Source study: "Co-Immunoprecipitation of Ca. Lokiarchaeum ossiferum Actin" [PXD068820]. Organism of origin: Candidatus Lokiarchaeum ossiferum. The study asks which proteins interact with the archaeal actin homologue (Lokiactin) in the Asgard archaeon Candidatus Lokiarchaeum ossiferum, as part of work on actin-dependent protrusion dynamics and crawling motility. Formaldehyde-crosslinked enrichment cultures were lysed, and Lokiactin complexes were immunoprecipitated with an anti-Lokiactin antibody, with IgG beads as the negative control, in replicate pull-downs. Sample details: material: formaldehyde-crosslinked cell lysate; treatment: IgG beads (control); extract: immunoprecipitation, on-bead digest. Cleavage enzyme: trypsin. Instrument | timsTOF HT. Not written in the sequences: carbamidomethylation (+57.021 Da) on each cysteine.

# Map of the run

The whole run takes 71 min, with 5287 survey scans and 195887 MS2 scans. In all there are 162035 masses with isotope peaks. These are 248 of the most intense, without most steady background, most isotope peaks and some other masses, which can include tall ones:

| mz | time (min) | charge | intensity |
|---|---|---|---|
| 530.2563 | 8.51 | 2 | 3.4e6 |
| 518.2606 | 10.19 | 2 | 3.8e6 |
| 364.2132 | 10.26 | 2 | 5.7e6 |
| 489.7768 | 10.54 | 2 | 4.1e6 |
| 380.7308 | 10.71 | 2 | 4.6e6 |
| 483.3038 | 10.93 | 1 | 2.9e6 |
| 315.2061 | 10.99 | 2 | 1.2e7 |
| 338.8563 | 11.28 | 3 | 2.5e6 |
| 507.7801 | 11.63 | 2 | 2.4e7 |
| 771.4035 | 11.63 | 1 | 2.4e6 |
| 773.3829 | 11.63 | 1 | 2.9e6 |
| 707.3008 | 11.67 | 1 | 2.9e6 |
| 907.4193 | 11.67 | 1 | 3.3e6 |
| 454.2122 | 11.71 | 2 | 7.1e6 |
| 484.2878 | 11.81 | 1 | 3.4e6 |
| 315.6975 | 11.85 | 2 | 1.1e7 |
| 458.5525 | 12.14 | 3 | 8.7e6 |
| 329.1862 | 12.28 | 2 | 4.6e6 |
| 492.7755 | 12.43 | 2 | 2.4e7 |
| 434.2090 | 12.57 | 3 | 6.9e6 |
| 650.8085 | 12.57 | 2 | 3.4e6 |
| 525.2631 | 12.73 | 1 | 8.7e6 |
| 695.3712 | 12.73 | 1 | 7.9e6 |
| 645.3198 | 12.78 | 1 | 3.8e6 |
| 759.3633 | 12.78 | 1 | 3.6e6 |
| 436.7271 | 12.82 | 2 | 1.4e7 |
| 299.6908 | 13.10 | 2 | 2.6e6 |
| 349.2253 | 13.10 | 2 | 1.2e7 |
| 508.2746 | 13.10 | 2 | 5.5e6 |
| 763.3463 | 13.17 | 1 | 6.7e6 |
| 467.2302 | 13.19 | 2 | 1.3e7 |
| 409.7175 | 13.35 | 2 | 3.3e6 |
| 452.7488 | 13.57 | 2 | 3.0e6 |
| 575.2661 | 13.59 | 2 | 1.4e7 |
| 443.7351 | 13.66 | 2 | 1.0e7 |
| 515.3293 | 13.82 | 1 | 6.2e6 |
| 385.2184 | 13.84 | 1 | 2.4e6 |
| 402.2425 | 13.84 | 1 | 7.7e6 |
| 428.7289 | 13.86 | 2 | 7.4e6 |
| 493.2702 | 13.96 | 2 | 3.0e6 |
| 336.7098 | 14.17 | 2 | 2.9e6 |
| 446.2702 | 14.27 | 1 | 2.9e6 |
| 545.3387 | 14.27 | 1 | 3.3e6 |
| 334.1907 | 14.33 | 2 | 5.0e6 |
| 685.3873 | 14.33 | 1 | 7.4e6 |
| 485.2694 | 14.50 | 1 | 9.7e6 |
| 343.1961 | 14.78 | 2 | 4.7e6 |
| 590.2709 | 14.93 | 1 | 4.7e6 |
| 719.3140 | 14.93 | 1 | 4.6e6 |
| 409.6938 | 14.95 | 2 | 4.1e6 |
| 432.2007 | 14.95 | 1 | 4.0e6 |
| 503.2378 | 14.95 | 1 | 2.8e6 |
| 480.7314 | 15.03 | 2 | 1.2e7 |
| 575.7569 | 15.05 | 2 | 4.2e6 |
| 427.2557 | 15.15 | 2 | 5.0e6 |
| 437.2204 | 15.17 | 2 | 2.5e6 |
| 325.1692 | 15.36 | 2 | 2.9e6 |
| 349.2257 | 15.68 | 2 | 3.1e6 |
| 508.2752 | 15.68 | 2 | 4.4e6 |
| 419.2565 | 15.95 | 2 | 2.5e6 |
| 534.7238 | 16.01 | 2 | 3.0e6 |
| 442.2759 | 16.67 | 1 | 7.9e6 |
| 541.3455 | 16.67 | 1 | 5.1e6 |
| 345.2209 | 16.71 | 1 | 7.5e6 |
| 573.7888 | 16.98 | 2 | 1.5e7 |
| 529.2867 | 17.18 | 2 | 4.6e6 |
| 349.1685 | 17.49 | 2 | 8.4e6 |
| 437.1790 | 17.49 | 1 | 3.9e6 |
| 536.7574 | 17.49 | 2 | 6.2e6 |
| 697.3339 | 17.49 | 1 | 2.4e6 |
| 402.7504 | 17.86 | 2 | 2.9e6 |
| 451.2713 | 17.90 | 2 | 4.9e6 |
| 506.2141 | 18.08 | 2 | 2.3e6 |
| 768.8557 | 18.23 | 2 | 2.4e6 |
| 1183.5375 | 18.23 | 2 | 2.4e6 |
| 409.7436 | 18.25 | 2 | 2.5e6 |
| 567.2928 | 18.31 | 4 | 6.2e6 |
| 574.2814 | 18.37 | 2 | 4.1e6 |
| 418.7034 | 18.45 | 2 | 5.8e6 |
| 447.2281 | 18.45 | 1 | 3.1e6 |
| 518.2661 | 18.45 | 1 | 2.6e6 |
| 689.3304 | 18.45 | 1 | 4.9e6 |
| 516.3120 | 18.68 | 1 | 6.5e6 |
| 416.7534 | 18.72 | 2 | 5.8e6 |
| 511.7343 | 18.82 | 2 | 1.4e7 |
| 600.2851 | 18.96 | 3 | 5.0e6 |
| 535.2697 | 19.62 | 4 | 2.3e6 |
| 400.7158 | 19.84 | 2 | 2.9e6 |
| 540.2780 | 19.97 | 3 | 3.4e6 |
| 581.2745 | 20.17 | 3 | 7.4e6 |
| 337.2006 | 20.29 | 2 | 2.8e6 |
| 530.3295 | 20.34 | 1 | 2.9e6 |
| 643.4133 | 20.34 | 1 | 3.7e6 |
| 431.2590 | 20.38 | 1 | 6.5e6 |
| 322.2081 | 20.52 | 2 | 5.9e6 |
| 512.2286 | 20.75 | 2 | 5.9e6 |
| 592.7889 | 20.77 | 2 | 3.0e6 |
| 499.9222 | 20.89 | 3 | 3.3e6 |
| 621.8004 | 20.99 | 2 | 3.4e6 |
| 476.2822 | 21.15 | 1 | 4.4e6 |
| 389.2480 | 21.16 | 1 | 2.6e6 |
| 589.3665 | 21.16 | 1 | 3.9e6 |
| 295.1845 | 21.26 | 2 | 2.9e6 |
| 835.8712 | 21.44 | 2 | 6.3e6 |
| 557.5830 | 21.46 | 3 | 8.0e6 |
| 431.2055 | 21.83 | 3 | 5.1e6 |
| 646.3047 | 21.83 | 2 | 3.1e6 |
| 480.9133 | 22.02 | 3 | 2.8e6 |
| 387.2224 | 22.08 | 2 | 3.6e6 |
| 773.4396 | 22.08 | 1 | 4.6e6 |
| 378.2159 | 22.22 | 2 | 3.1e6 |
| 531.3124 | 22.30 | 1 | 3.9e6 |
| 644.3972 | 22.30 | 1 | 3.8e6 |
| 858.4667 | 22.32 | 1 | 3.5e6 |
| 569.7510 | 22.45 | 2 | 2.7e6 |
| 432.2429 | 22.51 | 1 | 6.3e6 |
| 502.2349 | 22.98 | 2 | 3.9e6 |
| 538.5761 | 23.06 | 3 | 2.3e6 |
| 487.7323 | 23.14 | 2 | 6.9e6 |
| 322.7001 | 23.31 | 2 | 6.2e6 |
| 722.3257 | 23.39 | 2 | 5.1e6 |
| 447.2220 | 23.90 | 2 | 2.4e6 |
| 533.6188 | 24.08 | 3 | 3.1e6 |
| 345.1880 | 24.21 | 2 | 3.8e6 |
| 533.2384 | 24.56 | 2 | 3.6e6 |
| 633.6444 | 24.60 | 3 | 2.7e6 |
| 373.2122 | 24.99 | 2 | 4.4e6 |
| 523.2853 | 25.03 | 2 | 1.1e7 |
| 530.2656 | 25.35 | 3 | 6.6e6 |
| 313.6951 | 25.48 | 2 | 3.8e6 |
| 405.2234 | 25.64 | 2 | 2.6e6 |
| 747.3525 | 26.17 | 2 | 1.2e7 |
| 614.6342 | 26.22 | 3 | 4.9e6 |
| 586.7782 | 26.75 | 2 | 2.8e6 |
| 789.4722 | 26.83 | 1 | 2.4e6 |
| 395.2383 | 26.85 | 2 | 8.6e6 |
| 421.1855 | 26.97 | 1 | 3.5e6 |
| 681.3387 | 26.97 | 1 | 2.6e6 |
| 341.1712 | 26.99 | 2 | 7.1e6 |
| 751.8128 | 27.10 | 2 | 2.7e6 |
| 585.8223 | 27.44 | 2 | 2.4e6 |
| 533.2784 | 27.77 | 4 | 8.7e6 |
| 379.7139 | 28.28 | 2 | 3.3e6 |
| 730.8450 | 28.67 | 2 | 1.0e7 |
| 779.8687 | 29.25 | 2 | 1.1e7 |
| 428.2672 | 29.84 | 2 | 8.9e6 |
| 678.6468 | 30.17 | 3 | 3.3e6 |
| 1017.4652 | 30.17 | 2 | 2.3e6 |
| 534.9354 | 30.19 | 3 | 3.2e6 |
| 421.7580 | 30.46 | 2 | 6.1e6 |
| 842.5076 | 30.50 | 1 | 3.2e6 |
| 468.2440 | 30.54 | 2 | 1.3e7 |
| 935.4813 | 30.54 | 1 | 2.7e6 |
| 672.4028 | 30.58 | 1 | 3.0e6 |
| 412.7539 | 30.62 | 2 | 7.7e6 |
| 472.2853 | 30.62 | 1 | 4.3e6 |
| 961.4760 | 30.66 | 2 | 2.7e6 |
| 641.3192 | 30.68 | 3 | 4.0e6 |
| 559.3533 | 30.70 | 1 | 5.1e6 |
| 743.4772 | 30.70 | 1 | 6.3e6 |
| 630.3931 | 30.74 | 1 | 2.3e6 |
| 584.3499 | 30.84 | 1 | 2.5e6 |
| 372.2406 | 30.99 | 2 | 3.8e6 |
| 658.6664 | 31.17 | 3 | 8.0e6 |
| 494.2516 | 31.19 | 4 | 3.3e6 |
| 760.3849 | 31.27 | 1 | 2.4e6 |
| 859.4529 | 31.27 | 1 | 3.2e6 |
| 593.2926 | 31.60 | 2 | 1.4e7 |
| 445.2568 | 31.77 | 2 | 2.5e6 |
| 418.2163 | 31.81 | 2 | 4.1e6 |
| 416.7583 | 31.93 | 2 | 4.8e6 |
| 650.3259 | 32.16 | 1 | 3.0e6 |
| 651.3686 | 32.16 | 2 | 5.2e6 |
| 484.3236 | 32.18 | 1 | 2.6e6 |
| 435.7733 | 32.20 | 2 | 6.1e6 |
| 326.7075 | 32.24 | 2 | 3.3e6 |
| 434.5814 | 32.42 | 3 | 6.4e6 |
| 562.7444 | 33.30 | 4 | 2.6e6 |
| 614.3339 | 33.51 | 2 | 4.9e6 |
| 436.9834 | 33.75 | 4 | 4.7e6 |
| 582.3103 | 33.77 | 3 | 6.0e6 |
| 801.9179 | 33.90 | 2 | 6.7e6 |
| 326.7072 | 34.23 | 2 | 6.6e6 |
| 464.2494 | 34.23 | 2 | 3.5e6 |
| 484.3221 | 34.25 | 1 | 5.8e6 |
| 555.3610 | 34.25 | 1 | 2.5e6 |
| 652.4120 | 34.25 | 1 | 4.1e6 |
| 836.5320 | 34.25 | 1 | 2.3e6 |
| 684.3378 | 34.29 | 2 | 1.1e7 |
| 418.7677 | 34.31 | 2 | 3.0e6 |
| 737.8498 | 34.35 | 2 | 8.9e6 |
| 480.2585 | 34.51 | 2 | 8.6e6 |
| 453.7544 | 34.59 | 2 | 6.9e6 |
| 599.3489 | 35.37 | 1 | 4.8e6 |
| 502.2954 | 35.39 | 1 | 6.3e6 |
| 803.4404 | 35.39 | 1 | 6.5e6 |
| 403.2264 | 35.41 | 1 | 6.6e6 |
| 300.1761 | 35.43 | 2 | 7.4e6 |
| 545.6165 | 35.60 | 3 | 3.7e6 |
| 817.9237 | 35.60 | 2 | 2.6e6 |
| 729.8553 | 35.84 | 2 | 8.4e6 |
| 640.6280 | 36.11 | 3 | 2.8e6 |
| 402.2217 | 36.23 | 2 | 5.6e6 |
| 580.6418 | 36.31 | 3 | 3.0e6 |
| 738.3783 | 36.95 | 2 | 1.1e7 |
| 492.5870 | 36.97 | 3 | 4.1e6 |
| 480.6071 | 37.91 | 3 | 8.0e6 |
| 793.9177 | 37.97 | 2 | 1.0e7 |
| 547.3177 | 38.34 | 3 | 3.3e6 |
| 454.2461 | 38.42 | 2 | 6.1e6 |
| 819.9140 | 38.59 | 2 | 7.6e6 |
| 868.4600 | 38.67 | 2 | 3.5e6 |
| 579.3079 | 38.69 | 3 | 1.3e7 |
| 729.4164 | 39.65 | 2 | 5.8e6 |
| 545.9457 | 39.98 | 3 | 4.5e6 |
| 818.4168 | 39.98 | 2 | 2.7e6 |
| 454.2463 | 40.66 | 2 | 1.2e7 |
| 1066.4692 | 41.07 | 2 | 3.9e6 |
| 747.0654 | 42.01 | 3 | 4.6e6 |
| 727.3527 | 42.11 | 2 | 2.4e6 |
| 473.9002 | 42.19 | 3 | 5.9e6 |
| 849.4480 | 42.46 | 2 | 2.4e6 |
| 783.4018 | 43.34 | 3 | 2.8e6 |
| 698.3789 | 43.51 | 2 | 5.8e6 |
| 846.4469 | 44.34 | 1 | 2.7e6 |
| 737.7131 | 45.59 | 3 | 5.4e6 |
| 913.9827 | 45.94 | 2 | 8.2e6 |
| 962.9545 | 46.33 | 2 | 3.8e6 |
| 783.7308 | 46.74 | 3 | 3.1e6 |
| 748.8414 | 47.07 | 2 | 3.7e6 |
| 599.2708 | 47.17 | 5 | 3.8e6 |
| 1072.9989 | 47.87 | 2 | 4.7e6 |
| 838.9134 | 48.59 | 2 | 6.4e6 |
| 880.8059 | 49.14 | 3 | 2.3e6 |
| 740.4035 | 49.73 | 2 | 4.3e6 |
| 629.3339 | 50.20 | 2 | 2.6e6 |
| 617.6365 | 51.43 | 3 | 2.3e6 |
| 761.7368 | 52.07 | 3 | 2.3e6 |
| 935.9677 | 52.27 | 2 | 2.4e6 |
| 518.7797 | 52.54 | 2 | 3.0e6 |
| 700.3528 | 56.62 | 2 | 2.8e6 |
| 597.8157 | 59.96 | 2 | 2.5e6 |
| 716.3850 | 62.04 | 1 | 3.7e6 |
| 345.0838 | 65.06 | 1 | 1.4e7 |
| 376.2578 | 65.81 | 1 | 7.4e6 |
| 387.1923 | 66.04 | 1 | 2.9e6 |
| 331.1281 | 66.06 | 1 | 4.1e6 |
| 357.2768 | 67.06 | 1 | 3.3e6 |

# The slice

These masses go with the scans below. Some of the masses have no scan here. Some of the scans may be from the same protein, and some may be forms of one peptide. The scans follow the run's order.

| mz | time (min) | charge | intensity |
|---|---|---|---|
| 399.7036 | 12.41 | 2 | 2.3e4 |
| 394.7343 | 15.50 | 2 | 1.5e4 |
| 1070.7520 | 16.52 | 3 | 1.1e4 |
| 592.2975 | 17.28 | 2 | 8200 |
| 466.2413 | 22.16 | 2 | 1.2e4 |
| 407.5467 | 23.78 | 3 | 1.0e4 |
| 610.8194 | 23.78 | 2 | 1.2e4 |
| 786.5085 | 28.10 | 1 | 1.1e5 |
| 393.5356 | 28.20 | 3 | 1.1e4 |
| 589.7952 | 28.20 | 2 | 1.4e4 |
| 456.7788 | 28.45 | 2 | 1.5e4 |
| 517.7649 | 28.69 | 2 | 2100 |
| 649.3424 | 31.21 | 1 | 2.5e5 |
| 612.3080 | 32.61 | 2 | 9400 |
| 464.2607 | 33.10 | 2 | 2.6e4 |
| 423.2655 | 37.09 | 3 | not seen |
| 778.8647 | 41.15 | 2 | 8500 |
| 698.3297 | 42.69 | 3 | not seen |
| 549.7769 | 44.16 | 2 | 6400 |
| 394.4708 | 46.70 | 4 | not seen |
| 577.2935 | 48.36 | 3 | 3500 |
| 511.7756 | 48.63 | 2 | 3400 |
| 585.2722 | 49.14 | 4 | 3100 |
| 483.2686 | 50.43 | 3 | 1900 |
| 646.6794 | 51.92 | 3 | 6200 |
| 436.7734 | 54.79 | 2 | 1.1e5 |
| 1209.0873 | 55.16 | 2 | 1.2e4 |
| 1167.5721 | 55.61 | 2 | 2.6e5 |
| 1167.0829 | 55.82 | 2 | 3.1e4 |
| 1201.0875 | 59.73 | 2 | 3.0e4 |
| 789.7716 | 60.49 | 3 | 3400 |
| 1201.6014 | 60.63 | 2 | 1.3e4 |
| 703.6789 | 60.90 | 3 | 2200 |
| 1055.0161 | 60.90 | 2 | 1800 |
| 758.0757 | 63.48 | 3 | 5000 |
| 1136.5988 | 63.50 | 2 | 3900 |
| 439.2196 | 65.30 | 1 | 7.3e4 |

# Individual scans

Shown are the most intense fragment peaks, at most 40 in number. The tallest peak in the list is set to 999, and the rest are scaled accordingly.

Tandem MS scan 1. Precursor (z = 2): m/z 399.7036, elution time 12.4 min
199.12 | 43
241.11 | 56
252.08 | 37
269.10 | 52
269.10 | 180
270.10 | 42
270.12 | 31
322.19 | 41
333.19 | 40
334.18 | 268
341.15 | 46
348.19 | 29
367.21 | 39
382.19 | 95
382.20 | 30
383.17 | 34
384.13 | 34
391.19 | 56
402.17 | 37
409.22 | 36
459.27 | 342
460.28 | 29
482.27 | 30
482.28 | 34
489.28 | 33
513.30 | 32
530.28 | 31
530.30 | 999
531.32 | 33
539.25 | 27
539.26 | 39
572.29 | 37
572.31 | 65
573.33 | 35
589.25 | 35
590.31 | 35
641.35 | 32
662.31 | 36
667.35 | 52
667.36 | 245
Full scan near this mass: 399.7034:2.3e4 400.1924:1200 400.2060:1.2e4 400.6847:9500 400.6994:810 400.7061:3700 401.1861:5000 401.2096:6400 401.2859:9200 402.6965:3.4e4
Proposed peptides: not identified

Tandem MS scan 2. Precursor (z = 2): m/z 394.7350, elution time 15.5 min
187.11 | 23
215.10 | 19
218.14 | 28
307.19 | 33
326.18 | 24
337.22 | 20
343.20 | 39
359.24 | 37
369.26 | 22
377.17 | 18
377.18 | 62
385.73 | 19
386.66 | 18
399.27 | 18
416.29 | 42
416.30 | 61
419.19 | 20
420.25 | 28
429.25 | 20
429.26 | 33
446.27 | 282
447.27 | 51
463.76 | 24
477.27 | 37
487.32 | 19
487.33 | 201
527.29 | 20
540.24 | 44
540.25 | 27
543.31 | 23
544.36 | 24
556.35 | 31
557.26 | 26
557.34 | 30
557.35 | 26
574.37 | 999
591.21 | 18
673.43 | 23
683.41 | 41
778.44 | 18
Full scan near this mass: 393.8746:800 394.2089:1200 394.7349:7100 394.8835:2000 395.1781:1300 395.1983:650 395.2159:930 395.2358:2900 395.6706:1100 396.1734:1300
Proposed peptides:
* DVSALRK 95%
Peak annotations: 574.37 -> y5 | 487.33 -> y4 | 416.30 -> y3 | 556.35 -> y5-H2O | 557.34 -> y5-NH3 | 673.43 -> y6 | 187.11 -> a2 | 337.22 -> y6++ | 215.10 -> b2 | 385.73 -> precursor-H2O++ | 399.27 -> y3-NH3

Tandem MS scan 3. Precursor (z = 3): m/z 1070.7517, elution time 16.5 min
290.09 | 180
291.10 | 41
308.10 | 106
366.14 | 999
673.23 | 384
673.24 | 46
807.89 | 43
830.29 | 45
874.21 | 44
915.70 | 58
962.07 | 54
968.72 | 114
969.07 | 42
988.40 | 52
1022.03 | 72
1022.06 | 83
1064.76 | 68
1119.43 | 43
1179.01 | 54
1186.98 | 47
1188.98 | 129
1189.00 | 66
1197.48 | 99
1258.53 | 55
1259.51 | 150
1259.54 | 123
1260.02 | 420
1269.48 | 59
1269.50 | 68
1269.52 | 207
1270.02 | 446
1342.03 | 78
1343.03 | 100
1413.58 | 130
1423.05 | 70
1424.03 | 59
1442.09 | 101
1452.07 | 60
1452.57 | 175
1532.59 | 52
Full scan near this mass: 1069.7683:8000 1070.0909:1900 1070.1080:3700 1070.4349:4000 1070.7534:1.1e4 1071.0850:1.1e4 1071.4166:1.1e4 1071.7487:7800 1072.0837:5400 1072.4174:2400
Proposed peptides: none found

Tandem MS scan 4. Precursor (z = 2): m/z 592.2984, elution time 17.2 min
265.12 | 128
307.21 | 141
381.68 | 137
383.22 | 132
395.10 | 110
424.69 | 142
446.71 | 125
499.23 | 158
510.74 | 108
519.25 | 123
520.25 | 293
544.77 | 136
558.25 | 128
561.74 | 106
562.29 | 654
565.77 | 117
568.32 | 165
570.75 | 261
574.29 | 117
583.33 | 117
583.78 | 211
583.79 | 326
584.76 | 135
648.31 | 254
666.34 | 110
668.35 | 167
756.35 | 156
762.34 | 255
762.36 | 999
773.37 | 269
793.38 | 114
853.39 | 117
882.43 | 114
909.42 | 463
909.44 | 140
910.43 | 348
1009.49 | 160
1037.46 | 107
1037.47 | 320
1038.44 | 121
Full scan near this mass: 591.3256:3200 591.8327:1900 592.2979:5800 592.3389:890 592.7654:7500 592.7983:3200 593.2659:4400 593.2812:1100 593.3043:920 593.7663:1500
Proposed peptides:
* ARYEQNFQK 95%
Peak annotations: 762.36 -> b6 | 909.42 -> b7 | 583.79 -> precursor-NH3++ | 1037.47 -> b8 | 520.25 -> b4 | 648.31 -> b5 | 1009.49 -> a8 | 381.68 -> b6++ | 519.25 -> b8++ | 793.38 -> y6 | 510.74 -> b8-NH3++

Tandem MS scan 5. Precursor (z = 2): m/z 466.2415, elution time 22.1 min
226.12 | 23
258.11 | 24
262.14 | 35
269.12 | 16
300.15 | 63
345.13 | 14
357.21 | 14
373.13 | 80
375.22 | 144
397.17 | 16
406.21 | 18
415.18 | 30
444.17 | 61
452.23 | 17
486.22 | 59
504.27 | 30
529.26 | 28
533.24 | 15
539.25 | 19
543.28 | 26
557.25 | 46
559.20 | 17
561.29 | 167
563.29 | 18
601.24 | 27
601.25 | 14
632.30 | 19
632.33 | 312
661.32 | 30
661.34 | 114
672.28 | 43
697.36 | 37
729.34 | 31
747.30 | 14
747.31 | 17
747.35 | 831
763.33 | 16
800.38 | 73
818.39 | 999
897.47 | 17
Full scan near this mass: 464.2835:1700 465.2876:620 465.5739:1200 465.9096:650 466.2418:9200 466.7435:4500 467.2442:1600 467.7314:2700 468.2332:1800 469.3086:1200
Proposed peptides:
* IADAGELDK 99%
Peak annotations: 818.39 -> y8 | 747.35 -> y7 | 632.33 -> y6 | 561.29 -> y5 | 375.22 -> y3 | 373.13 -> int. DAGE | 800.38 -> y8-H2O | 300.15 -> b3 | 557.25 -> b6 | 262.14 -> y2 | 729.34 -> y7-H2O | 415.18 -> int. GELD | 504.27 -> y4 | 529.26 -> a6 | 543.28 -> y5-H2O | 258.11 -> int. ADA | 539.25 -> b6-H2O | 357.21 -> y3-H2O

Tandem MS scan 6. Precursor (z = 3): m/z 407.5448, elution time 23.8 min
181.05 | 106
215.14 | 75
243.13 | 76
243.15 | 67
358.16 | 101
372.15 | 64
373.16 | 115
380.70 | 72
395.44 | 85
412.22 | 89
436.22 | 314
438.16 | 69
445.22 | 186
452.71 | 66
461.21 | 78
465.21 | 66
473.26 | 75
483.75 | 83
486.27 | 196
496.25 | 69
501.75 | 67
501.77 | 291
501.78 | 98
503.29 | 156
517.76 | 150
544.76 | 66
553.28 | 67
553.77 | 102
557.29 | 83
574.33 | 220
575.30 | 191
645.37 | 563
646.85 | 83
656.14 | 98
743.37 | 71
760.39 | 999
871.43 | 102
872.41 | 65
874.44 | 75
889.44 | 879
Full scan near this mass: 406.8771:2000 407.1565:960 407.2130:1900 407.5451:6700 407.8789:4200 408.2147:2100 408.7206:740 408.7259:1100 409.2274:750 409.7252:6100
Proposed peptides:
* AFLEDAANNKK 99%
Peak annotations: 760.39 -> y7 | 889.44 -> y8 | 645.37 -> y6 | 436.22 -> y8-H2O++ | 501.77 -> y9++ | 574.33 -> y5 | 486.27 -> y4-NH3 | 575.30 -> y10++ | 445.22 -> y8++ | 503.29 -> y4 | 871.43 -> y8-H2O | 358.16 -> int. LED | 380.70 -> y7++ | 743.37 -> y7-NH3 | 872.41 -> y8-NH3 | 372.15 -> int. DAAN

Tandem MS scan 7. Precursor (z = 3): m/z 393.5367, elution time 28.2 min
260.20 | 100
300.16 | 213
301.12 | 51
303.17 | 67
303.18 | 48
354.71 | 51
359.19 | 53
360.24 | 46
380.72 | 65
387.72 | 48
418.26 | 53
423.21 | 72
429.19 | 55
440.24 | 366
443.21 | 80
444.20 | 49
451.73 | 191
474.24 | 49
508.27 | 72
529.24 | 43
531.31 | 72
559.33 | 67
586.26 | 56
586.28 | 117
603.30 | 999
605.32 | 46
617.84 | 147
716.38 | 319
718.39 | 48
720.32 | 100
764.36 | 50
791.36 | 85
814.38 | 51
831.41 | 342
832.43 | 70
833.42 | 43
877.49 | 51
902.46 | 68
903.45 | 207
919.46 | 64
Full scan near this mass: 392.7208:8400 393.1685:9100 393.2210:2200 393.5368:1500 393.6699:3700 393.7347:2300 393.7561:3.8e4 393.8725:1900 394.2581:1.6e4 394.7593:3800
Proposed peptides:
* YIADIYHQR 99%
Peak annotations: 603.30 -> y4 | 440.24 -> y3 | 831.41 -> y6 | 716.38 -> y5 | 300.16 -> int. IAD | 451.73 -> y7++ | 586.28 -> y4-NH3 | 443.21 -> y7-NH3++ | 423.21 -> y3-NH3 | 508.27 -> y8++ | 902.46 -> y7 | 429.19 -> int. YHQ | 814.38 -> y6-NH3 | 303.18 -> y2 | 529.24 -> int. DIYH

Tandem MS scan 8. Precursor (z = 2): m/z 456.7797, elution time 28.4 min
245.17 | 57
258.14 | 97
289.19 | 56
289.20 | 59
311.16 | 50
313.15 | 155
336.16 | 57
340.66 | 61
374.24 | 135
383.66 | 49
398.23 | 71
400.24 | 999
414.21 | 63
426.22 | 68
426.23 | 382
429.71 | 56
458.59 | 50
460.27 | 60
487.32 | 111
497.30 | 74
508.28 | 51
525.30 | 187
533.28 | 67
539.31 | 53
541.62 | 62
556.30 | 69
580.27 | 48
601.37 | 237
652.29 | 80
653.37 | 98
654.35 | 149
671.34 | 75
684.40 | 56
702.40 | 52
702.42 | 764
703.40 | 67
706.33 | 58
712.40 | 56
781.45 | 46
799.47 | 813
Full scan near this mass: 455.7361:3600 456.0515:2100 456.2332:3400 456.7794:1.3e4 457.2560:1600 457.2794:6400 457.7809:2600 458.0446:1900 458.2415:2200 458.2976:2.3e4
Proposed peptides:
* IPTNLVQK 99%
Peak annotations: 400.24 -> y7++ | 799.47 -> y7 | 702.42 -> y6 | 426.23 -> b4 | 601.37 -> y5 | 525.30 -> int. PTNLV | 374.24 -> y3 | 487.32 -> y4 | 258.14 -> y2-NH3 | 684.40 -> y6-H2O | 539.31 -> b5 | 781.45 -> y7-H2O

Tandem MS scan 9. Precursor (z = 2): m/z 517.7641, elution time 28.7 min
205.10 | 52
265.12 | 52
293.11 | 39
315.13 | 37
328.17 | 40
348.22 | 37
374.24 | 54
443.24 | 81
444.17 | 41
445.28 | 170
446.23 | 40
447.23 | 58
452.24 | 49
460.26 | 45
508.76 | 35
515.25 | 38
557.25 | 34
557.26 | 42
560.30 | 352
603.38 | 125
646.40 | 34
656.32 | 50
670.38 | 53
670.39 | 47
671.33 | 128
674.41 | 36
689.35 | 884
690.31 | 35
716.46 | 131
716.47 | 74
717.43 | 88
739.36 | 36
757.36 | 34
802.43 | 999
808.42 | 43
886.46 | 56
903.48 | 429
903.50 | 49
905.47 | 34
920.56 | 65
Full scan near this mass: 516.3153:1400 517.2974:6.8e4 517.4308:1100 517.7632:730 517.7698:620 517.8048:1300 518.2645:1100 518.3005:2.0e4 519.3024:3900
Proposed peptides:
* MTLEDAQVK 99%
Peak annotations: 802.43 -> y7 | 689.35 -> y6 | 903.48 -> y8 | 560.30 -> y5 | 445.28 -> y4 | 671.33 -> y6-H2O | 443.24 -> y8-H2O++ | 374.24 -> y3 | 205.10 -> a2 | 452.24 -> y8++ | 444.17 -> int. EDAQ | 328.17 -> b3-H2O | 508.76 -> precursor-H2O++

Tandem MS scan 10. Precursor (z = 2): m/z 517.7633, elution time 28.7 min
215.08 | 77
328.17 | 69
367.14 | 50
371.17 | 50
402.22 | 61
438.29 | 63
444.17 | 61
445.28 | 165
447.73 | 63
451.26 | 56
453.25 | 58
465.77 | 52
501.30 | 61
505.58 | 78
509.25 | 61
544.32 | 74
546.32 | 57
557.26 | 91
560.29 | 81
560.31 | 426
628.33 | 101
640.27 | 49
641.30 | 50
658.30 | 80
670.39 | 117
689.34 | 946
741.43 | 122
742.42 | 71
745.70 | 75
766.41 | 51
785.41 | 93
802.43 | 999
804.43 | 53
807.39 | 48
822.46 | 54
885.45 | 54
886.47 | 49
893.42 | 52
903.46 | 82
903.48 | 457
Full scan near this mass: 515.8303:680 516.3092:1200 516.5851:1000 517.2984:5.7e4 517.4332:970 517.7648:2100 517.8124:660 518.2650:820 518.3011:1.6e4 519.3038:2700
Same precursor as scan 9 and at about the same time. Recurring here: that scan's y4, y5, y6, y7 and y8.
Proposed peptides:
* MTLEDAQVK 99%
Peak annotations: 802.43 -> y7 | 689.34 -> y6 | 903.48 -> y8 | 560.31 -> y5 | 445.28 -> y4 | 785.41 -> y7-NH3 | 215.08 -> b2-H2O | 328.17 -> b3-H2O | 509.25 -> precursor-NH3++ | 444.17 -> int. EDAQ

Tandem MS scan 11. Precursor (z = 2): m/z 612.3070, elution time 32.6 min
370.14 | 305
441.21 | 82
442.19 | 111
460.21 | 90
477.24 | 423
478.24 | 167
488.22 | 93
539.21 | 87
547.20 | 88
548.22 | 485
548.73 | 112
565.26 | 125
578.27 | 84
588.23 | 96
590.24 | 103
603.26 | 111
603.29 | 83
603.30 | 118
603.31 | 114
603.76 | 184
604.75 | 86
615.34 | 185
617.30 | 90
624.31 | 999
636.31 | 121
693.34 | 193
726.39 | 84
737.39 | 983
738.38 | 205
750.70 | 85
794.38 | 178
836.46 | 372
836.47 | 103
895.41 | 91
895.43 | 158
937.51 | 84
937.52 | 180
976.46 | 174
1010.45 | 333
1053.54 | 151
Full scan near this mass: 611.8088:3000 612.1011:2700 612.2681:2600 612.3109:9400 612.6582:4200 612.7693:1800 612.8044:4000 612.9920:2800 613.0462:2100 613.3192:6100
Proposed peptides:
* VLDTTGAGDAFR picked at isotope +1 99%
Peak annotations: 1010.45 -> y10 | 693.34 -> y7 | 794.38 -> y8 | 895.43 -> y9 | 565.26 -> y5 | 636.31 -> y6 | 603.30 -> precursor-NH3++

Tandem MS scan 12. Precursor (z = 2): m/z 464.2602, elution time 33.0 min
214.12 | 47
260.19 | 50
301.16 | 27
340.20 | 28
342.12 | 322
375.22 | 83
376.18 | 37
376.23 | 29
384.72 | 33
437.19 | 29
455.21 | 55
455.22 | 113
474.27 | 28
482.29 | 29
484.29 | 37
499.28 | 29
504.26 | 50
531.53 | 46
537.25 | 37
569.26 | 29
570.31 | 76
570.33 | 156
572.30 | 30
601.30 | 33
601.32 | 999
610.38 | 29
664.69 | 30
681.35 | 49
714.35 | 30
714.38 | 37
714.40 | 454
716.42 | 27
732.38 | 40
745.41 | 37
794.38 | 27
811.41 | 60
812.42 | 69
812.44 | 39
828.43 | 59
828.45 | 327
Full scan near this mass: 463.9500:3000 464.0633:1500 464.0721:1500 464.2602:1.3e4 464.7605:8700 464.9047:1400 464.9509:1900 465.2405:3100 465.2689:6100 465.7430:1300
Proposed peptides:
* VNIPEDLK 99%
Peak annotations: 601.32 -> y5 | 714.40 -> y6 | 828.45 -> y7 | 375.22 -> y3 | 811.41 -> y7-NH3 | 455.21 -> int. IPED | 260.19 -> y2 | 504.26 -> y4 | 214.12 -> b2 | 301.16 -> y5++

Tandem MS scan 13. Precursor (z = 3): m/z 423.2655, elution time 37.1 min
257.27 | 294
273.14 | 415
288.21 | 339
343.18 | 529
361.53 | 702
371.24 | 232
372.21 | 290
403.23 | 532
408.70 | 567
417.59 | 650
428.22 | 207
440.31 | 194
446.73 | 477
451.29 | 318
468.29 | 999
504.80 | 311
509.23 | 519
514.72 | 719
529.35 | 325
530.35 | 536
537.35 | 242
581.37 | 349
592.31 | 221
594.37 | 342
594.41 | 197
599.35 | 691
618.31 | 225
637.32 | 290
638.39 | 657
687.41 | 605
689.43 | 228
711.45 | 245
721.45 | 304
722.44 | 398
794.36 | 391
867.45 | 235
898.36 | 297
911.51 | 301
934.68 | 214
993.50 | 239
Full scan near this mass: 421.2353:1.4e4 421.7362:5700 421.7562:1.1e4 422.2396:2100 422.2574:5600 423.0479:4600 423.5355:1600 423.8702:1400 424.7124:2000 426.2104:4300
Proposed peptides:
* IRPTLGTQILR 90%
Peak annotations: 468.29 -> b4 | 638.39 -> b6 | 417.59 -> precursor-NH3+++ | 687.41 -> y6 | 581.37 -> b5 | 529.35 -> y4

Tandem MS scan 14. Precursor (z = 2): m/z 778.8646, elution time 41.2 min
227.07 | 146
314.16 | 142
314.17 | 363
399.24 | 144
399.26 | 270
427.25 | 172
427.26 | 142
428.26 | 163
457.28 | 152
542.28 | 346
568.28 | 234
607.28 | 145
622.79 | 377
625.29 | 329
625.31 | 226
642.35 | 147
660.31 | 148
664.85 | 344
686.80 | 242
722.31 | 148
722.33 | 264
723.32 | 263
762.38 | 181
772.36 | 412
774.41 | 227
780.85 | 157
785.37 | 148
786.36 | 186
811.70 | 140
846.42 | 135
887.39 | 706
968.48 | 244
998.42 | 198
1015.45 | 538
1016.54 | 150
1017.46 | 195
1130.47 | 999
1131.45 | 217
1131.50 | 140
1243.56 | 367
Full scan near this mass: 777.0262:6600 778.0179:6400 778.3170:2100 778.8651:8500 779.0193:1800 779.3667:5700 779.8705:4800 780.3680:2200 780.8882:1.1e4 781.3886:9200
Proposed peptides:
* IAELDQDFGTYER 99%
Peak annotations: 1130.47 -> y9 | 887.39 -> y7 | 1015.45 -> y8 | 772.36 -> y6 | 1243.56 -> y10 | 314.17 -> b3 | 542.28 -> b5 | 625.29 -> y5 | 722.33 -> y12++ | 686.80 -> y11++ | 568.28 -> y4 | 998.42 -> y8-NH3 | 785.37 -> b7 | 607.28 -> y5-H2O | 427.26 -> b4

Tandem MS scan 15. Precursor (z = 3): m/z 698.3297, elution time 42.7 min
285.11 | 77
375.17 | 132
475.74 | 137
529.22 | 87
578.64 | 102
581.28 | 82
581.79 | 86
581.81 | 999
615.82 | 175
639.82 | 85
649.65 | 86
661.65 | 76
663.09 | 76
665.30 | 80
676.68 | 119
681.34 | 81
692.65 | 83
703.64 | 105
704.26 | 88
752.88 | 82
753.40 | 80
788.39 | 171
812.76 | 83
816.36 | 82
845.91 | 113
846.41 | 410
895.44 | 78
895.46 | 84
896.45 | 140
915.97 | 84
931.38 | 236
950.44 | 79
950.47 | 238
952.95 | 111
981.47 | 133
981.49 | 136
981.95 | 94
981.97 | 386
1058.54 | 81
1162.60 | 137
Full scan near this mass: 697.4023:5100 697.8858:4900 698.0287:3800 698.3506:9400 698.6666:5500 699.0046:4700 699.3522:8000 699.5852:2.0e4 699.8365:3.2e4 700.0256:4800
Proposed peptides:
* MGDVDANIDPPSHNWLPSK 90%
Peak annotations: 581.81 -> y10++ | 950.47 -> y8-H2O | 931.38 -> b9 | 788.39 -> y14++ | 1162.60 -> y10 | 981.47 -> y18++ | 845.91 -> y15++ | 952.95 -> y17++ | 692.65 -> precursor-NH3+++ | 752.88 -> y13++ | 816.36 -> b8 | 895.44 -> y16++

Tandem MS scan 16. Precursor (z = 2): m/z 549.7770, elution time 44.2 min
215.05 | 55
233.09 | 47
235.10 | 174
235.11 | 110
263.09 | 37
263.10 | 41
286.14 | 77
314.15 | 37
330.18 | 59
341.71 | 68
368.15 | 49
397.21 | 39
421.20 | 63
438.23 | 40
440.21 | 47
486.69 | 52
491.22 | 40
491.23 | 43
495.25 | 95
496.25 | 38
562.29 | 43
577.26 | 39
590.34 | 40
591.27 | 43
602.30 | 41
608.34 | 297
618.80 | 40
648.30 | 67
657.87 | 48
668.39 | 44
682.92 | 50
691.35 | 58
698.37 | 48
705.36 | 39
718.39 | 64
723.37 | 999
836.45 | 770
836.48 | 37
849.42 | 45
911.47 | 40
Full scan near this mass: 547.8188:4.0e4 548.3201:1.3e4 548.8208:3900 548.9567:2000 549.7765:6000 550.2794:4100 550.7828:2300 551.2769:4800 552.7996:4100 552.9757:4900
Proposed peptides:
* DFIDLGYQK 99%
Peak annotations: 723.37 -> y6 | 836.45 -> y7 | 608.34 -> y5 | 235.11 -> a2 | 495.25 -> y4 | 286.14 -> int. DLG | 421.20 -> y3-NH3 | 263.10 -> b2 | 438.23 -> y3 | 491.22 -> b4 | 705.36 -> y6-H2O

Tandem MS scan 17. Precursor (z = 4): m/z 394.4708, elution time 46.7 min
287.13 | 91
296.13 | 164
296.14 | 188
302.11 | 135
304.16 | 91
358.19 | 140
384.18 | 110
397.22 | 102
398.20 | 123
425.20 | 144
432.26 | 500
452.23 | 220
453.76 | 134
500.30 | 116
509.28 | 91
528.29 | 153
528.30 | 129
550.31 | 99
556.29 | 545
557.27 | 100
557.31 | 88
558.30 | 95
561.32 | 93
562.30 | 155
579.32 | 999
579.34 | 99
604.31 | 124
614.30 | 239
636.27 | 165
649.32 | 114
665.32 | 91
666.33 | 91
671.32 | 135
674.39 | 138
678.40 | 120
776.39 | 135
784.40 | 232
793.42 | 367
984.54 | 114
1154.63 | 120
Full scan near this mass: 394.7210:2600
Proposed peptides:
* IIGHTFIDVFERK 99%
Peak annotations: 579.32 -> y4 | 432.26 -> y3 | 793.42 -> y6 | 296.14 -> int. GHT | 562.30 -> y4-NH3 | 776.39 -> y6-NH3 | 453.76 -> y7++ | 678.40 -> y5 | 1154.63 -> y9 | 397.22 -> y6++ | 561.32 -> y4-H2O | 666.33 -> y11-NH3++

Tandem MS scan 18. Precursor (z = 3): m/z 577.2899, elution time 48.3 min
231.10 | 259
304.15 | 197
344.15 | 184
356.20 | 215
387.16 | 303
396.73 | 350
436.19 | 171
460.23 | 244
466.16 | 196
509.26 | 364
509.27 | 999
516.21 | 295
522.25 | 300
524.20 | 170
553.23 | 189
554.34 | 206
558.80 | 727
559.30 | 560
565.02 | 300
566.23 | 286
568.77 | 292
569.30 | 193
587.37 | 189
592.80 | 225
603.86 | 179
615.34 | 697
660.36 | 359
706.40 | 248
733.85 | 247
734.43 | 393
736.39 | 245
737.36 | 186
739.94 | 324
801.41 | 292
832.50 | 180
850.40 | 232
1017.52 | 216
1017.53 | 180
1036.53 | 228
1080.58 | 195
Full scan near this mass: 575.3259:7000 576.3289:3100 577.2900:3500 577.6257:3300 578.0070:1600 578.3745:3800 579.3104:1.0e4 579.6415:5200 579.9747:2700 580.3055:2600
Proposed peptides:
* EENQIVDEIDKLER 90%
Peak annotations: 509.27 -> y8++ | 558.80 -> y9++ | 615.34 -> y10++ | 660.36 -> y5 | 231.10 -> a2 | 736.39 -> y12++ | 1017.52 -> y8

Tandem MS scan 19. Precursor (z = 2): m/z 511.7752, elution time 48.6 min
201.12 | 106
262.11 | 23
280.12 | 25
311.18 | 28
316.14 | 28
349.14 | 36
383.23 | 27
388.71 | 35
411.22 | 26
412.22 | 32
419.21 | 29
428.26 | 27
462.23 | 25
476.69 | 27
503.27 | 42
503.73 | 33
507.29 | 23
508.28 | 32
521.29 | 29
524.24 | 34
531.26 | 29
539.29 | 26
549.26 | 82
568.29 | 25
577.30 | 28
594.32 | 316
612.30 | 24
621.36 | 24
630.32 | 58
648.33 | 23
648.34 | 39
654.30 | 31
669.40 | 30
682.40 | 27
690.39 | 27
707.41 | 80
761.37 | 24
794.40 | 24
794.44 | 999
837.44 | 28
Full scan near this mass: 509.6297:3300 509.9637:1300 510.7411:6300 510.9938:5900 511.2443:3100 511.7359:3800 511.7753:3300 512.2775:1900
Proposed peptides:
* DISLSNFVK 95%
Peak annotations: 794.44 -> y7 | 594.32 -> y5 | 201.12 -> a2 | 707.41 -> y6 | 503.27 -> precursor-NH3++ | 577.30 -> y5-NH3 | 690.39 -> y6-NH3 | 411.22 -> b4-H2O | 462.23 -> int. LSNF | 612.30 -> b6-H2O | 507.29 -> y4

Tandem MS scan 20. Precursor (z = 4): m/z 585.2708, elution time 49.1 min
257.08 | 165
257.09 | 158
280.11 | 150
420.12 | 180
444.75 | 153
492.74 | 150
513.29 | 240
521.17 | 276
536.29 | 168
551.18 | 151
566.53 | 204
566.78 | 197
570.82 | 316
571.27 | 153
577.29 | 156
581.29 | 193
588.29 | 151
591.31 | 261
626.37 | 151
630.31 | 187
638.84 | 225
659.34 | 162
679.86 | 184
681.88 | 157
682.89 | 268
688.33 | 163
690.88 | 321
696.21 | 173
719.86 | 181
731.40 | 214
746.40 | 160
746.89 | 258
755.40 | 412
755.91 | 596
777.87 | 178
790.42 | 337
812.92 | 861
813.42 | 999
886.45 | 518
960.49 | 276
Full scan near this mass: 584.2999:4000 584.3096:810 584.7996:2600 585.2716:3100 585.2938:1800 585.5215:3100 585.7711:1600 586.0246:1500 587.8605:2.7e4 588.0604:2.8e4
Proposed peptides:
* GSDCFFDEEIIHVGICKPSK 90%
Peak annotations: 813.42 -> y14++ iso1 | 812.92 -> y14++ | 755.91 -> y13++ iso1 | 886.45 -> y15++ | 755.40 -> y13++ | 690.88 -> y12++ | 591.31 -> y15+++ | 746.89 -> y13-NH3++ | 513.29 -> y9++ | 420.12 -> b4 | 746.40 -> y13-H2O++ | 681.88 -> y12-H2O++ | 444.75 -> y8++ | 626.37 -> y11++

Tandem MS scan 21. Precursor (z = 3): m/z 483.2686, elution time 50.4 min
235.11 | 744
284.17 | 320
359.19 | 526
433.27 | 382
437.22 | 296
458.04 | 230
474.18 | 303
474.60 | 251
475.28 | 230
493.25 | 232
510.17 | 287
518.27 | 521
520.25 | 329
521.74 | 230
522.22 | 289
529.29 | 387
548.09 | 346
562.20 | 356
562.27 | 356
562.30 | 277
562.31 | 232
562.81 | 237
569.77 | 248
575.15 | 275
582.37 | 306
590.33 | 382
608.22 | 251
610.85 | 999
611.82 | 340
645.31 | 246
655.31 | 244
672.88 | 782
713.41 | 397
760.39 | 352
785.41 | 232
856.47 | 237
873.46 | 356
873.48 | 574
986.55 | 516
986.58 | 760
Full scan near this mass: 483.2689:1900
Proposed peptides:
* NIPHILEIFSHK 99%
Peak annotations: 610.85 -> y10++ | 986.58 -> y8 | 873.48 -> y7 | 518.27 -> y4 | 590.33 -> int. PHILE | 760.39 -> y6 | 562.81 -> y9++ iso1 | 856.47 -> y7-NH3 | 562.31 -> y9++

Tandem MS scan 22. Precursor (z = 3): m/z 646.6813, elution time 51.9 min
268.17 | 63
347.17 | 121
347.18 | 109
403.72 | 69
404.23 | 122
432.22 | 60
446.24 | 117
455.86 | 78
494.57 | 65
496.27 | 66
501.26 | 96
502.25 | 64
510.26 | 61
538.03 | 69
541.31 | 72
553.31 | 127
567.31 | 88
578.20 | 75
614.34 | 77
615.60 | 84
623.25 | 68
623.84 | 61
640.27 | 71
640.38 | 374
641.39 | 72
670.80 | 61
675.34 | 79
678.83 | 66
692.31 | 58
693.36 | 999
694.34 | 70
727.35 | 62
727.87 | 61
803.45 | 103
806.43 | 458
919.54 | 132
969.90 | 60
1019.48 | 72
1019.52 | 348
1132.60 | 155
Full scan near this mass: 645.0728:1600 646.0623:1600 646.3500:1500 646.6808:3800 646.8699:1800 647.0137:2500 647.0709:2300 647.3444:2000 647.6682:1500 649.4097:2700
Proposed peptides:
* VRDLGVYSEILPFNTSK 90%
Peak annotations: 693.36 -> y6 | 806.43 -> y7 | 640.38 -> b6 | 1019.52 -> b9 | 1132.60 -> b10 | 919.54 -> y8 | 347.18 -> y6++ | 803.45 -> b7 | 501.26 -> b9-H2O++ | 675.34 -> y6-H2O | 614.34 -> b11-H2O++ | 541.31 -> b5 | 403.72 -> y7++ | 510.26 -> b9++ | 727.87 -> y13++

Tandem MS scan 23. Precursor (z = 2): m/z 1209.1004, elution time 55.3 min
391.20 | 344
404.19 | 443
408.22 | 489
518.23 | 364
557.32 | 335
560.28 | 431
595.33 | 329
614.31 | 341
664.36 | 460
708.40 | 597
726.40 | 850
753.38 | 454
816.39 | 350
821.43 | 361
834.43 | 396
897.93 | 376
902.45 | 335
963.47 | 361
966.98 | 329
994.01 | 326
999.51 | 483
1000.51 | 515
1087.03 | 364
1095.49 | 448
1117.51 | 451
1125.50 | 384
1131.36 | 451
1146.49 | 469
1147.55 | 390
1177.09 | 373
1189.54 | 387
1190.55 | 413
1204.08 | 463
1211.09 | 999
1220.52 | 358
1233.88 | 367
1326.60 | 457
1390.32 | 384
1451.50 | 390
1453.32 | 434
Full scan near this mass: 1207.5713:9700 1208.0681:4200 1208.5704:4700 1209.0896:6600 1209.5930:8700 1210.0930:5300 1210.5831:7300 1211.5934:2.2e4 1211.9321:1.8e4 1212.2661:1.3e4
Proposed peptides:
* ELSPSLVTM[Oxidation]DVVMPGDNGIEAVK 35%
* ELSPSLVTMDVVM[Oxidation]PGDNGIEAVK 25%
* M[Oxidation]HRGPNPISTPHIFAIMGPDRG 10%
Peak annotations, taking the likeliest candidate: 726.40 -> b7 | 708.40 -> b7-H2O | 1000.51 -> y10 iso1 | 999.51 -> y10 | 1177.09 -> precursor-CH4SO++ | 902.45 -> y9

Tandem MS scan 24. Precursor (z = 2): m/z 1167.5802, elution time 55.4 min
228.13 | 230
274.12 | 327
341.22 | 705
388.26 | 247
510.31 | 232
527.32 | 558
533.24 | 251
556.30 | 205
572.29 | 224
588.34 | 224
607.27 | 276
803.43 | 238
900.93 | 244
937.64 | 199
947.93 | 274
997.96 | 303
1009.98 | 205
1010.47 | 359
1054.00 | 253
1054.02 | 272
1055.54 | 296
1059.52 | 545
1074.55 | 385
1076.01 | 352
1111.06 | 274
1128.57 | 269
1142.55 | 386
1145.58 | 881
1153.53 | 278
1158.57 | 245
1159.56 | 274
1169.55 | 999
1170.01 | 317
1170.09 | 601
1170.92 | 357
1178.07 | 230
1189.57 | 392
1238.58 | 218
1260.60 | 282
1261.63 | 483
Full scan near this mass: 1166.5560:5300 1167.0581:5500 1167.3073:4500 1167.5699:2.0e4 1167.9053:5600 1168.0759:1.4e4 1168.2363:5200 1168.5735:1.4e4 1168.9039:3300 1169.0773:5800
Proposed peptides:
* NILVSN[Deamidated]GFEVAGEAENTAEAVAK 75%
Peak annotations: 1145.58 -> b11 | 341.22 -> b3 | 527.32 -> b5 | 1189.57 -> y12 | 1074.55 -> b10 | 1260.60 -> y13 | 947.93 -> y19++ | 1054.02 -> y21++ | 1128.57 -> b11-NH3 | 1158.57 -> precursor-H2O++ | 803.43 -> y8 | 228.13 -> b2 | 588.34 -> y6

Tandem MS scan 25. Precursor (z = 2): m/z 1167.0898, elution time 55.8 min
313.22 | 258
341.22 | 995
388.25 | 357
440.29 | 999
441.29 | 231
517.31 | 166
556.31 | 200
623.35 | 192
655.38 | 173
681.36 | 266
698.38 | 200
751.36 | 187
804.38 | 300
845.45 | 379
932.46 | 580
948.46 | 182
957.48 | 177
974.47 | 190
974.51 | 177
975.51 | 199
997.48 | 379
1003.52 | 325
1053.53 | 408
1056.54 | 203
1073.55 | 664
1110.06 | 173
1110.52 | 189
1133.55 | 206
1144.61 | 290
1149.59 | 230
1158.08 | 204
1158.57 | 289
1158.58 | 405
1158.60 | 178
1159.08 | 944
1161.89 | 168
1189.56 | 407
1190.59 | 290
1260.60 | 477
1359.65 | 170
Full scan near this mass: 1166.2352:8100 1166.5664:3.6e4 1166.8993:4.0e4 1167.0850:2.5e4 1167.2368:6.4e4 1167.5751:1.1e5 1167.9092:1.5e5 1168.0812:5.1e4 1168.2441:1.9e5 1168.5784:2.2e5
Proposed peptides:
* NILVSNGFEVAGEAENTAEAVAK 99%
Peak annotations: 440.29 -> b4 | 341.22 -> b3 | 1159.08 -> precursor-H2O++ iso2 | 1073.55 -> b10 | 932.46 -> y9 | 1260.60 -> y13 | 1053.53 -> y21++ | 1189.56 -> y12 | 1158.58 -> precursor-H2O++ iso1 | 845.45 -> b8 | 388.25 -> y4 | 1003.52 -> y10 | 1144.61 -> b11 | 1158.57 -> precursor-NH3++ | 681.36 -> b7-NH3 | 313.22 -> a3 | 1158.08 -> precursor-H2O++ | 1056.54 -> b10-NH3 | 698.38 -> b7 | 975.51 -> b9 iso1 | 623.35 -> b6-H2O | 957.48 -> b9-NH3 | 974.51 -> b9 | 1110.06 -> y22++ | 1359.65 -> y14

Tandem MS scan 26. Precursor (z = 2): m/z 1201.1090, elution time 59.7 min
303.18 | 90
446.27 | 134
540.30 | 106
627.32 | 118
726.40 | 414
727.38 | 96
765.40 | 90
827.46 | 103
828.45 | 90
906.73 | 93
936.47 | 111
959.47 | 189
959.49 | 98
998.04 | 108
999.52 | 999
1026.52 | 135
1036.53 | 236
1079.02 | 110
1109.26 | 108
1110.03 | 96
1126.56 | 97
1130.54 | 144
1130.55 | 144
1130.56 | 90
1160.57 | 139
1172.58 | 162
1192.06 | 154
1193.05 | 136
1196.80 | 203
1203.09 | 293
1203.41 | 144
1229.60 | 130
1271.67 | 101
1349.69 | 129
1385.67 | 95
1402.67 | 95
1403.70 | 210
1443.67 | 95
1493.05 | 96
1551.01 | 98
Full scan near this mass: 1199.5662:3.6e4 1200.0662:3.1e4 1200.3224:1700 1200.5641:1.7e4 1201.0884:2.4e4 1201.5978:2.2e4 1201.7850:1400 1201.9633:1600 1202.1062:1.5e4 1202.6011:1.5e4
Proposed peptides:
* ELSPSLVTMDVVMPGDNGIEAVK 90%
Peak annotations: 999.52 -> y10 | 726.40 -> b7 | 1036.53 -> y20++ | 1172.58 -> b11 | 1130.55 -> y11 | 446.27 -> y4 | 1229.60 -> y12 | 627.32 -> b6 | 827.46 -> b8 | 1271.67 -> b12 | 1402.67 -> b13

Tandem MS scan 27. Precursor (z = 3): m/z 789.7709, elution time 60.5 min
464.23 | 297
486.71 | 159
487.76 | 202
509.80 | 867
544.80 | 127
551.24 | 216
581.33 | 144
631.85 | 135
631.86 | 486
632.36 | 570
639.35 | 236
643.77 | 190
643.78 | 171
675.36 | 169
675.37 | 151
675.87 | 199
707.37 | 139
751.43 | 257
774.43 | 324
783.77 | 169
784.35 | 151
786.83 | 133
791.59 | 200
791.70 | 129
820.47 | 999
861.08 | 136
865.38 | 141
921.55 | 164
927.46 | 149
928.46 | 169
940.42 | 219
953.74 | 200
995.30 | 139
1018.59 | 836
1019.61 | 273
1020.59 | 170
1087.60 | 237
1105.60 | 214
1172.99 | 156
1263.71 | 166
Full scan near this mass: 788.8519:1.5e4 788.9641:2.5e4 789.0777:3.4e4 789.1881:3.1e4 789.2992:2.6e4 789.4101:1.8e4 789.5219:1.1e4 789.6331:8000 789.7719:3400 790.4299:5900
Proposed peptides:
* IAGSHIAGIPTSPFPGIIGTSVFK 90%
Peak annotations: 820.47 -> b9 | 509.80 -> y10++ | 1018.59 -> b11 | 632.36 -> b7-H2O | 631.86 -> y12++ | 774.43 -> y15++ | 751.43 -> y7 | 1087.60 -> b12-H2O | 1105.60 -> b12 | 783.77 -> precursor-H2O+++ | 675.36 -> b14++ | 921.55 -> y9 | 675.37 -> y13++ | 581.33 -> y5 | 707.37 -> b8

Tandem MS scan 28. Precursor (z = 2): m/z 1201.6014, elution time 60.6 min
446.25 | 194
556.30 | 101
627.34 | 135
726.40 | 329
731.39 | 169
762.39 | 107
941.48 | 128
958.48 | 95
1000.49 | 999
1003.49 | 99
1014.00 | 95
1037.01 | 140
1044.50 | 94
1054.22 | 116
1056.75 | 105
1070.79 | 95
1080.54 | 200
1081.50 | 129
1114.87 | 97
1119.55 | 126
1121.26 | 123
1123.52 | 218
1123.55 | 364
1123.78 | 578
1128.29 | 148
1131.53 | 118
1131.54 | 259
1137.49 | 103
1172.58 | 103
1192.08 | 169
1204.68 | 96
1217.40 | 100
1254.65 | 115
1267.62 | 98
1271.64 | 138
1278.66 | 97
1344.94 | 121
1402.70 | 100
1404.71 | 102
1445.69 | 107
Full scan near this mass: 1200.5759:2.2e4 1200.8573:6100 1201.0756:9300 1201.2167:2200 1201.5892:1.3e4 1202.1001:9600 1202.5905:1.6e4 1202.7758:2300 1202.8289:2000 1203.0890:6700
Compared with scan 26, this peptide measures about 0.98 Da heavier. Shared peaks include scan 26's b7, b11, b13 and y4. Moved by the same mass, divided by the ion's charge: that scan's y10 to 1000.49, y11 to 1131.54, y20++ to 1037.01.
Proposed peptides:
* ELSPSLVTMDVVMPGDN[Deamidated]GIEAVK 75%
Peak annotations: 1000.49 -> y10 | 726.40 -> b7 | 1131.54 -> y11 | 1080.54 -> y21++ | 446.25 -> y4 | 731.39 -> y7 | 1037.01 -> y20++ | 1271.64 -> b12 | 627.34 -> b6 | 1172.58 -> b11 | 1402.70 -> b13 | 958.48 -> b9

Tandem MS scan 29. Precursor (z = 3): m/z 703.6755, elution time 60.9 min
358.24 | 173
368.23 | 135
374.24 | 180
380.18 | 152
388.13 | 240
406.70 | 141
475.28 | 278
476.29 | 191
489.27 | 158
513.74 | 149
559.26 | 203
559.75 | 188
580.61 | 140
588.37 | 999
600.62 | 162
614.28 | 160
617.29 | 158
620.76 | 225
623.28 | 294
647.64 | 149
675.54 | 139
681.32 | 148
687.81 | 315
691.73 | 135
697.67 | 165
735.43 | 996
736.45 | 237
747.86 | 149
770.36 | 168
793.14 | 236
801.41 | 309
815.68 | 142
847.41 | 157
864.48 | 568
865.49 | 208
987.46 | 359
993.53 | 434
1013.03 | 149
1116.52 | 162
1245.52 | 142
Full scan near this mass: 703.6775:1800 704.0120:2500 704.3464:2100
Proposed peptides:
* FANFHLADAEEEFLTNLK 99%
Peak annotations: 588.37 -> y5 | 735.43 -> y6 | 864.48 -> y7 | 993.53 -> y8 | 987.46 -> b9 | 687.81 -> b12++ | 801.41 -> b7 | 623.28 -> b11++ | 475.28 -> y4 | 388.13 -> int. EEE | 374.24 -> y3 | 697.67 -> precursor-H2O+++ | 1116.52 -> b10 | 614.28 -> b11-H2O++ | 617.29 -> b5 | 681.32 -> y12-H2O++ | 368.23 -> y6++

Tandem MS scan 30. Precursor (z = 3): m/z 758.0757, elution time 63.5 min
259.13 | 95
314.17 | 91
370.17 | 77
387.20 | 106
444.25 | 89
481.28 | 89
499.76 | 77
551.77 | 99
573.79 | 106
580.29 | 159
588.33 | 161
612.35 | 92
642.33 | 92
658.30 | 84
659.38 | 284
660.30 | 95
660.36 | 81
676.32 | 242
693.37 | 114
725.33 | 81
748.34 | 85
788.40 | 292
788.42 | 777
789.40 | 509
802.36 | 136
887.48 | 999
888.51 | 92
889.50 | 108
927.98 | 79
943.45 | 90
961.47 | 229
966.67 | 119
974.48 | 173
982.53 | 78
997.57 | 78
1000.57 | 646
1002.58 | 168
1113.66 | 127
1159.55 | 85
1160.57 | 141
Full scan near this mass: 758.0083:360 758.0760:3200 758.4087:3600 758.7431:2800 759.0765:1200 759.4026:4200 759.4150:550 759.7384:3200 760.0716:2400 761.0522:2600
Proposed peptides:
* IIMCSALGQQGLLVEAIEAGAK 90%
Peak annotations: 887.48 -> y9 | 788.42 -> y8 | 1000.57 -> y10 | 789.40 -> b7 | 659.38 -> y7 | 676.32 -> b6 | 974.48 -> b9 | 588.33 -> y6 | 1113.66 -> y11 | 444.25 -> y9++ | 1159.55 -> b11

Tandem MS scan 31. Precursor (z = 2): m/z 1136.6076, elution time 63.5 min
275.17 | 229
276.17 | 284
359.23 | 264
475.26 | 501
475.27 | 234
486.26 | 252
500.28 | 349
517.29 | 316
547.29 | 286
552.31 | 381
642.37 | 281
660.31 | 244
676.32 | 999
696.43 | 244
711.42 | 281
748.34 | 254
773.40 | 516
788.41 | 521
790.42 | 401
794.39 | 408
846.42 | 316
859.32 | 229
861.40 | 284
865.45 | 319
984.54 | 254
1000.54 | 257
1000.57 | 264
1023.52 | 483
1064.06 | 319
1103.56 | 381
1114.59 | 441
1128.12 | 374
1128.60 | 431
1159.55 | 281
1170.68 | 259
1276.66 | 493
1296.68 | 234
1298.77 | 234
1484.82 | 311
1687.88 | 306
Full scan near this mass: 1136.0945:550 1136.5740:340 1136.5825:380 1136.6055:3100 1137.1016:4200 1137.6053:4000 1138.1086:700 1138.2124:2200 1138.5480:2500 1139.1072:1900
The same neutral mass as scan 30, at another charge and at about the same time. Recurring here: scan 30's b6, b11, y8 and y10.
Proposed peptides:
* IIMCSALGQQGLLVEAIEAGAK 90%
Peak annotations: 676.32 -> b6 | 788.41 -> y8 | 475.26 -> y5 | 1023.52 -> y20++ | 846.42 -> b8 | 1484.82 -> b14 | 1159.55 -> b11 | 1000.57 -> y10 | 1170.68 -> y12 | 275.17 -> y3

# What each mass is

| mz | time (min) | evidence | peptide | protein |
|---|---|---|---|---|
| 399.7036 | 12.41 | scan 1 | no label | - |
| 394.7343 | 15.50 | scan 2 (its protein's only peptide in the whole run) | DVSALRK | 50S ribosomal protein L7Ae (A0ABY6HNB2) (rests on one peptide) |
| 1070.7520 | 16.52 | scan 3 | no label | - |
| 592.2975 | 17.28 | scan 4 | ARYEQNFQK | Nucleoside kinase (A0ABY6HSI6) |
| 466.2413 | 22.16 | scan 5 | IADAGELDK | gcvH |
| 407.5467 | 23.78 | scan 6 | AFLEDAANNKK | Phosphoserine phosphatase (A0ABY6HWM6) |
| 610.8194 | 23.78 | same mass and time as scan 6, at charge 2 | AFLEDAANNKK | Phosphoserine phosphatase (A0ABY6HWM6) |
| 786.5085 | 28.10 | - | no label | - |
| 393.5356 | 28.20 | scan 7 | YIADIYHQR | Phosphoserine phosphatase (A0ABY6HWM6) |
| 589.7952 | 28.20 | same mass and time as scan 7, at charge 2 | YIADIYHQR | Phosphoserine phosphatase (A0ABY6HWM6) |
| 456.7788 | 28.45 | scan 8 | IPTNLVQK | Metal-dependent carboxypeptidase (A0ABY6HTE0) |
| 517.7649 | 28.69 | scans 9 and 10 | MTLEDAQVK | Phosphoserine phosphatase (A0ABY6HWM6) |
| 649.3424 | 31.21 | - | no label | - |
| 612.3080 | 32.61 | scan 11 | VLDTTGAGDAFR picked at isotope +1 | Nucleoside kinase (A0ABY6HSI6) |
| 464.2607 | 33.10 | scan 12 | VNIPEDLK | gcvH |
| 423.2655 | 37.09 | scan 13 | IRPTLGTQILR | GTP-binding protein (A0ABY6HRQ2) |
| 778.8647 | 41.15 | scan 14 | IAELDQDFGTYER | CTP synthase (glutamine hydrolyzing) (A0ABY6HQA9) |
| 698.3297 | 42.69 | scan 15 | MGDVDANIDPPSHNWLPSK | Uncharacterized protein (A0ABY6HVQ4) |
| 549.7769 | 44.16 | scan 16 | DFIDLGYQK | Nucleoside kinase (A0ABY6HSI6) |
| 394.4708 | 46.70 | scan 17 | IIGHTFIDVFERK | guaA |
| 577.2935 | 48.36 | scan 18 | EENQIVDEIDKLER | Phosphoserine phosphatase (A0ABY6HWM6) |
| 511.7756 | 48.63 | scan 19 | DISLSNFVK | Metal-dependent carboxypeptidase (A0ABY6HTE0) |
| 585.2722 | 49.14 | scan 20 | GSDCFFDEEIIHVGICKPSK | Nucleoside kinase (A0ABY6HSI6) |
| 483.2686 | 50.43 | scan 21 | NIPHILEIFSHK | GTP-binding protein (A0ABY6HRQ2) |
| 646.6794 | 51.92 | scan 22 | VRDLGVYSEILPFNTSK | guaA |
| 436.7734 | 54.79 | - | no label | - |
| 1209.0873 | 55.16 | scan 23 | ELSPSLVTM[Oxidation]DVVMPGDNGIEAVK (only a guess) | Chemotaxis protein CheY (A0ABY6HP83), if the peptide is right |
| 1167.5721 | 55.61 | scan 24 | NILVSN[Deamidated]GFEVAGEAENTAEAVAK (uncertain) | Chemotaxis protein CheY (A0ABY6HP83), if the peptide is right |
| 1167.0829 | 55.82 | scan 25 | NILVSNGFEVAGEAENTAEAVAK | Chemotaxis protein CheY (A0ABY6HP83) |
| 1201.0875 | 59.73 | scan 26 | ELSPSLVTMDVVMPGDNGIEAVK | Chemotaxis protein CheY (A0ABY6HP83) |
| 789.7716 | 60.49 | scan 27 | IAGSHIAGIPTSPFPGIIGTSVFK | Coenzyme A disulfide reductase (A0ABY6HKP4) |
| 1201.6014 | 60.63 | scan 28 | ELSPSLVTMDVVMPGDN[Deamidated]GIEAVK (uncertain) | Chemotaxis protein CheY (A0ABY6HP83), if the peptide is right |
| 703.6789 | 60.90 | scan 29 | FANFHLADAEEEFLTNLK | guaA |
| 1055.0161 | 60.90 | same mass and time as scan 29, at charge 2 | FANFHLADAEEEFLTNLK | guaA |
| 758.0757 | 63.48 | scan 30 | IIMCSALGQQGLLVEAIEAGAK | Chemotaxis protein CheY (A0ABY6HP83) |
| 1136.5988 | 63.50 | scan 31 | IIMCSALGQQGLLVEAIEAGAK | Chemotaxis protein CheY (A0ABY6HP83) |
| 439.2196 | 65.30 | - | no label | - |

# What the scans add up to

- Scans 4, 11, 16 and 20: 4 peptides of Nucleoside kinase (NEF87_002670, A0ABY6HSI6). These scans cover residues 77-85, 234-265 and 310-318 of its 322 residues.
- Scans 5 and 12: 2 peptides of Probable glycine cleavage system H protein (gcvH, A0ABY6HRU6). These scans cover residues 2-9 and 106-114 of its 125 residues.
- Scans 6, 7, 9, 10 and 18: 4 peptides of Phosphoserine phosphatase (NEF87_004048, A0ABY6HWM6). These scans cover residues 239-252, 328-336, 369-377 and 391-401 of its 401 residues.
- Scans 8 and 19: 2 peptides of Metal-dependent carboxypeptidase (NEF87_003064, A0ABY6HTE0). These scans cover residues 96-103 and 325-333 of its 497 residues.
- Scans 13 and 21: 2 peptides of GTP-binding protein (NEF87_002478, A0ABY6HRQ2). These scans cover residues 91-102 and 165-175 of its 311 residues.
- Scans 17, 22 and 29: 3 peptides of GMP synthase [glutamine-hydrolyzing] (guaA, A0ABY6HYM2). These scans cover residues 21-37, 273-290 and 301-313 of its 520 residues.
- Scans 25, 26, 30 and 31: 3 peptides of Chemotaxis protein CheY (NEF87_000982, A0ABY6HP83). These scans cover residues 25-47, 50-72 and 83-104 of its 125 residues. Scans 23, 24 and 28 may belong here too.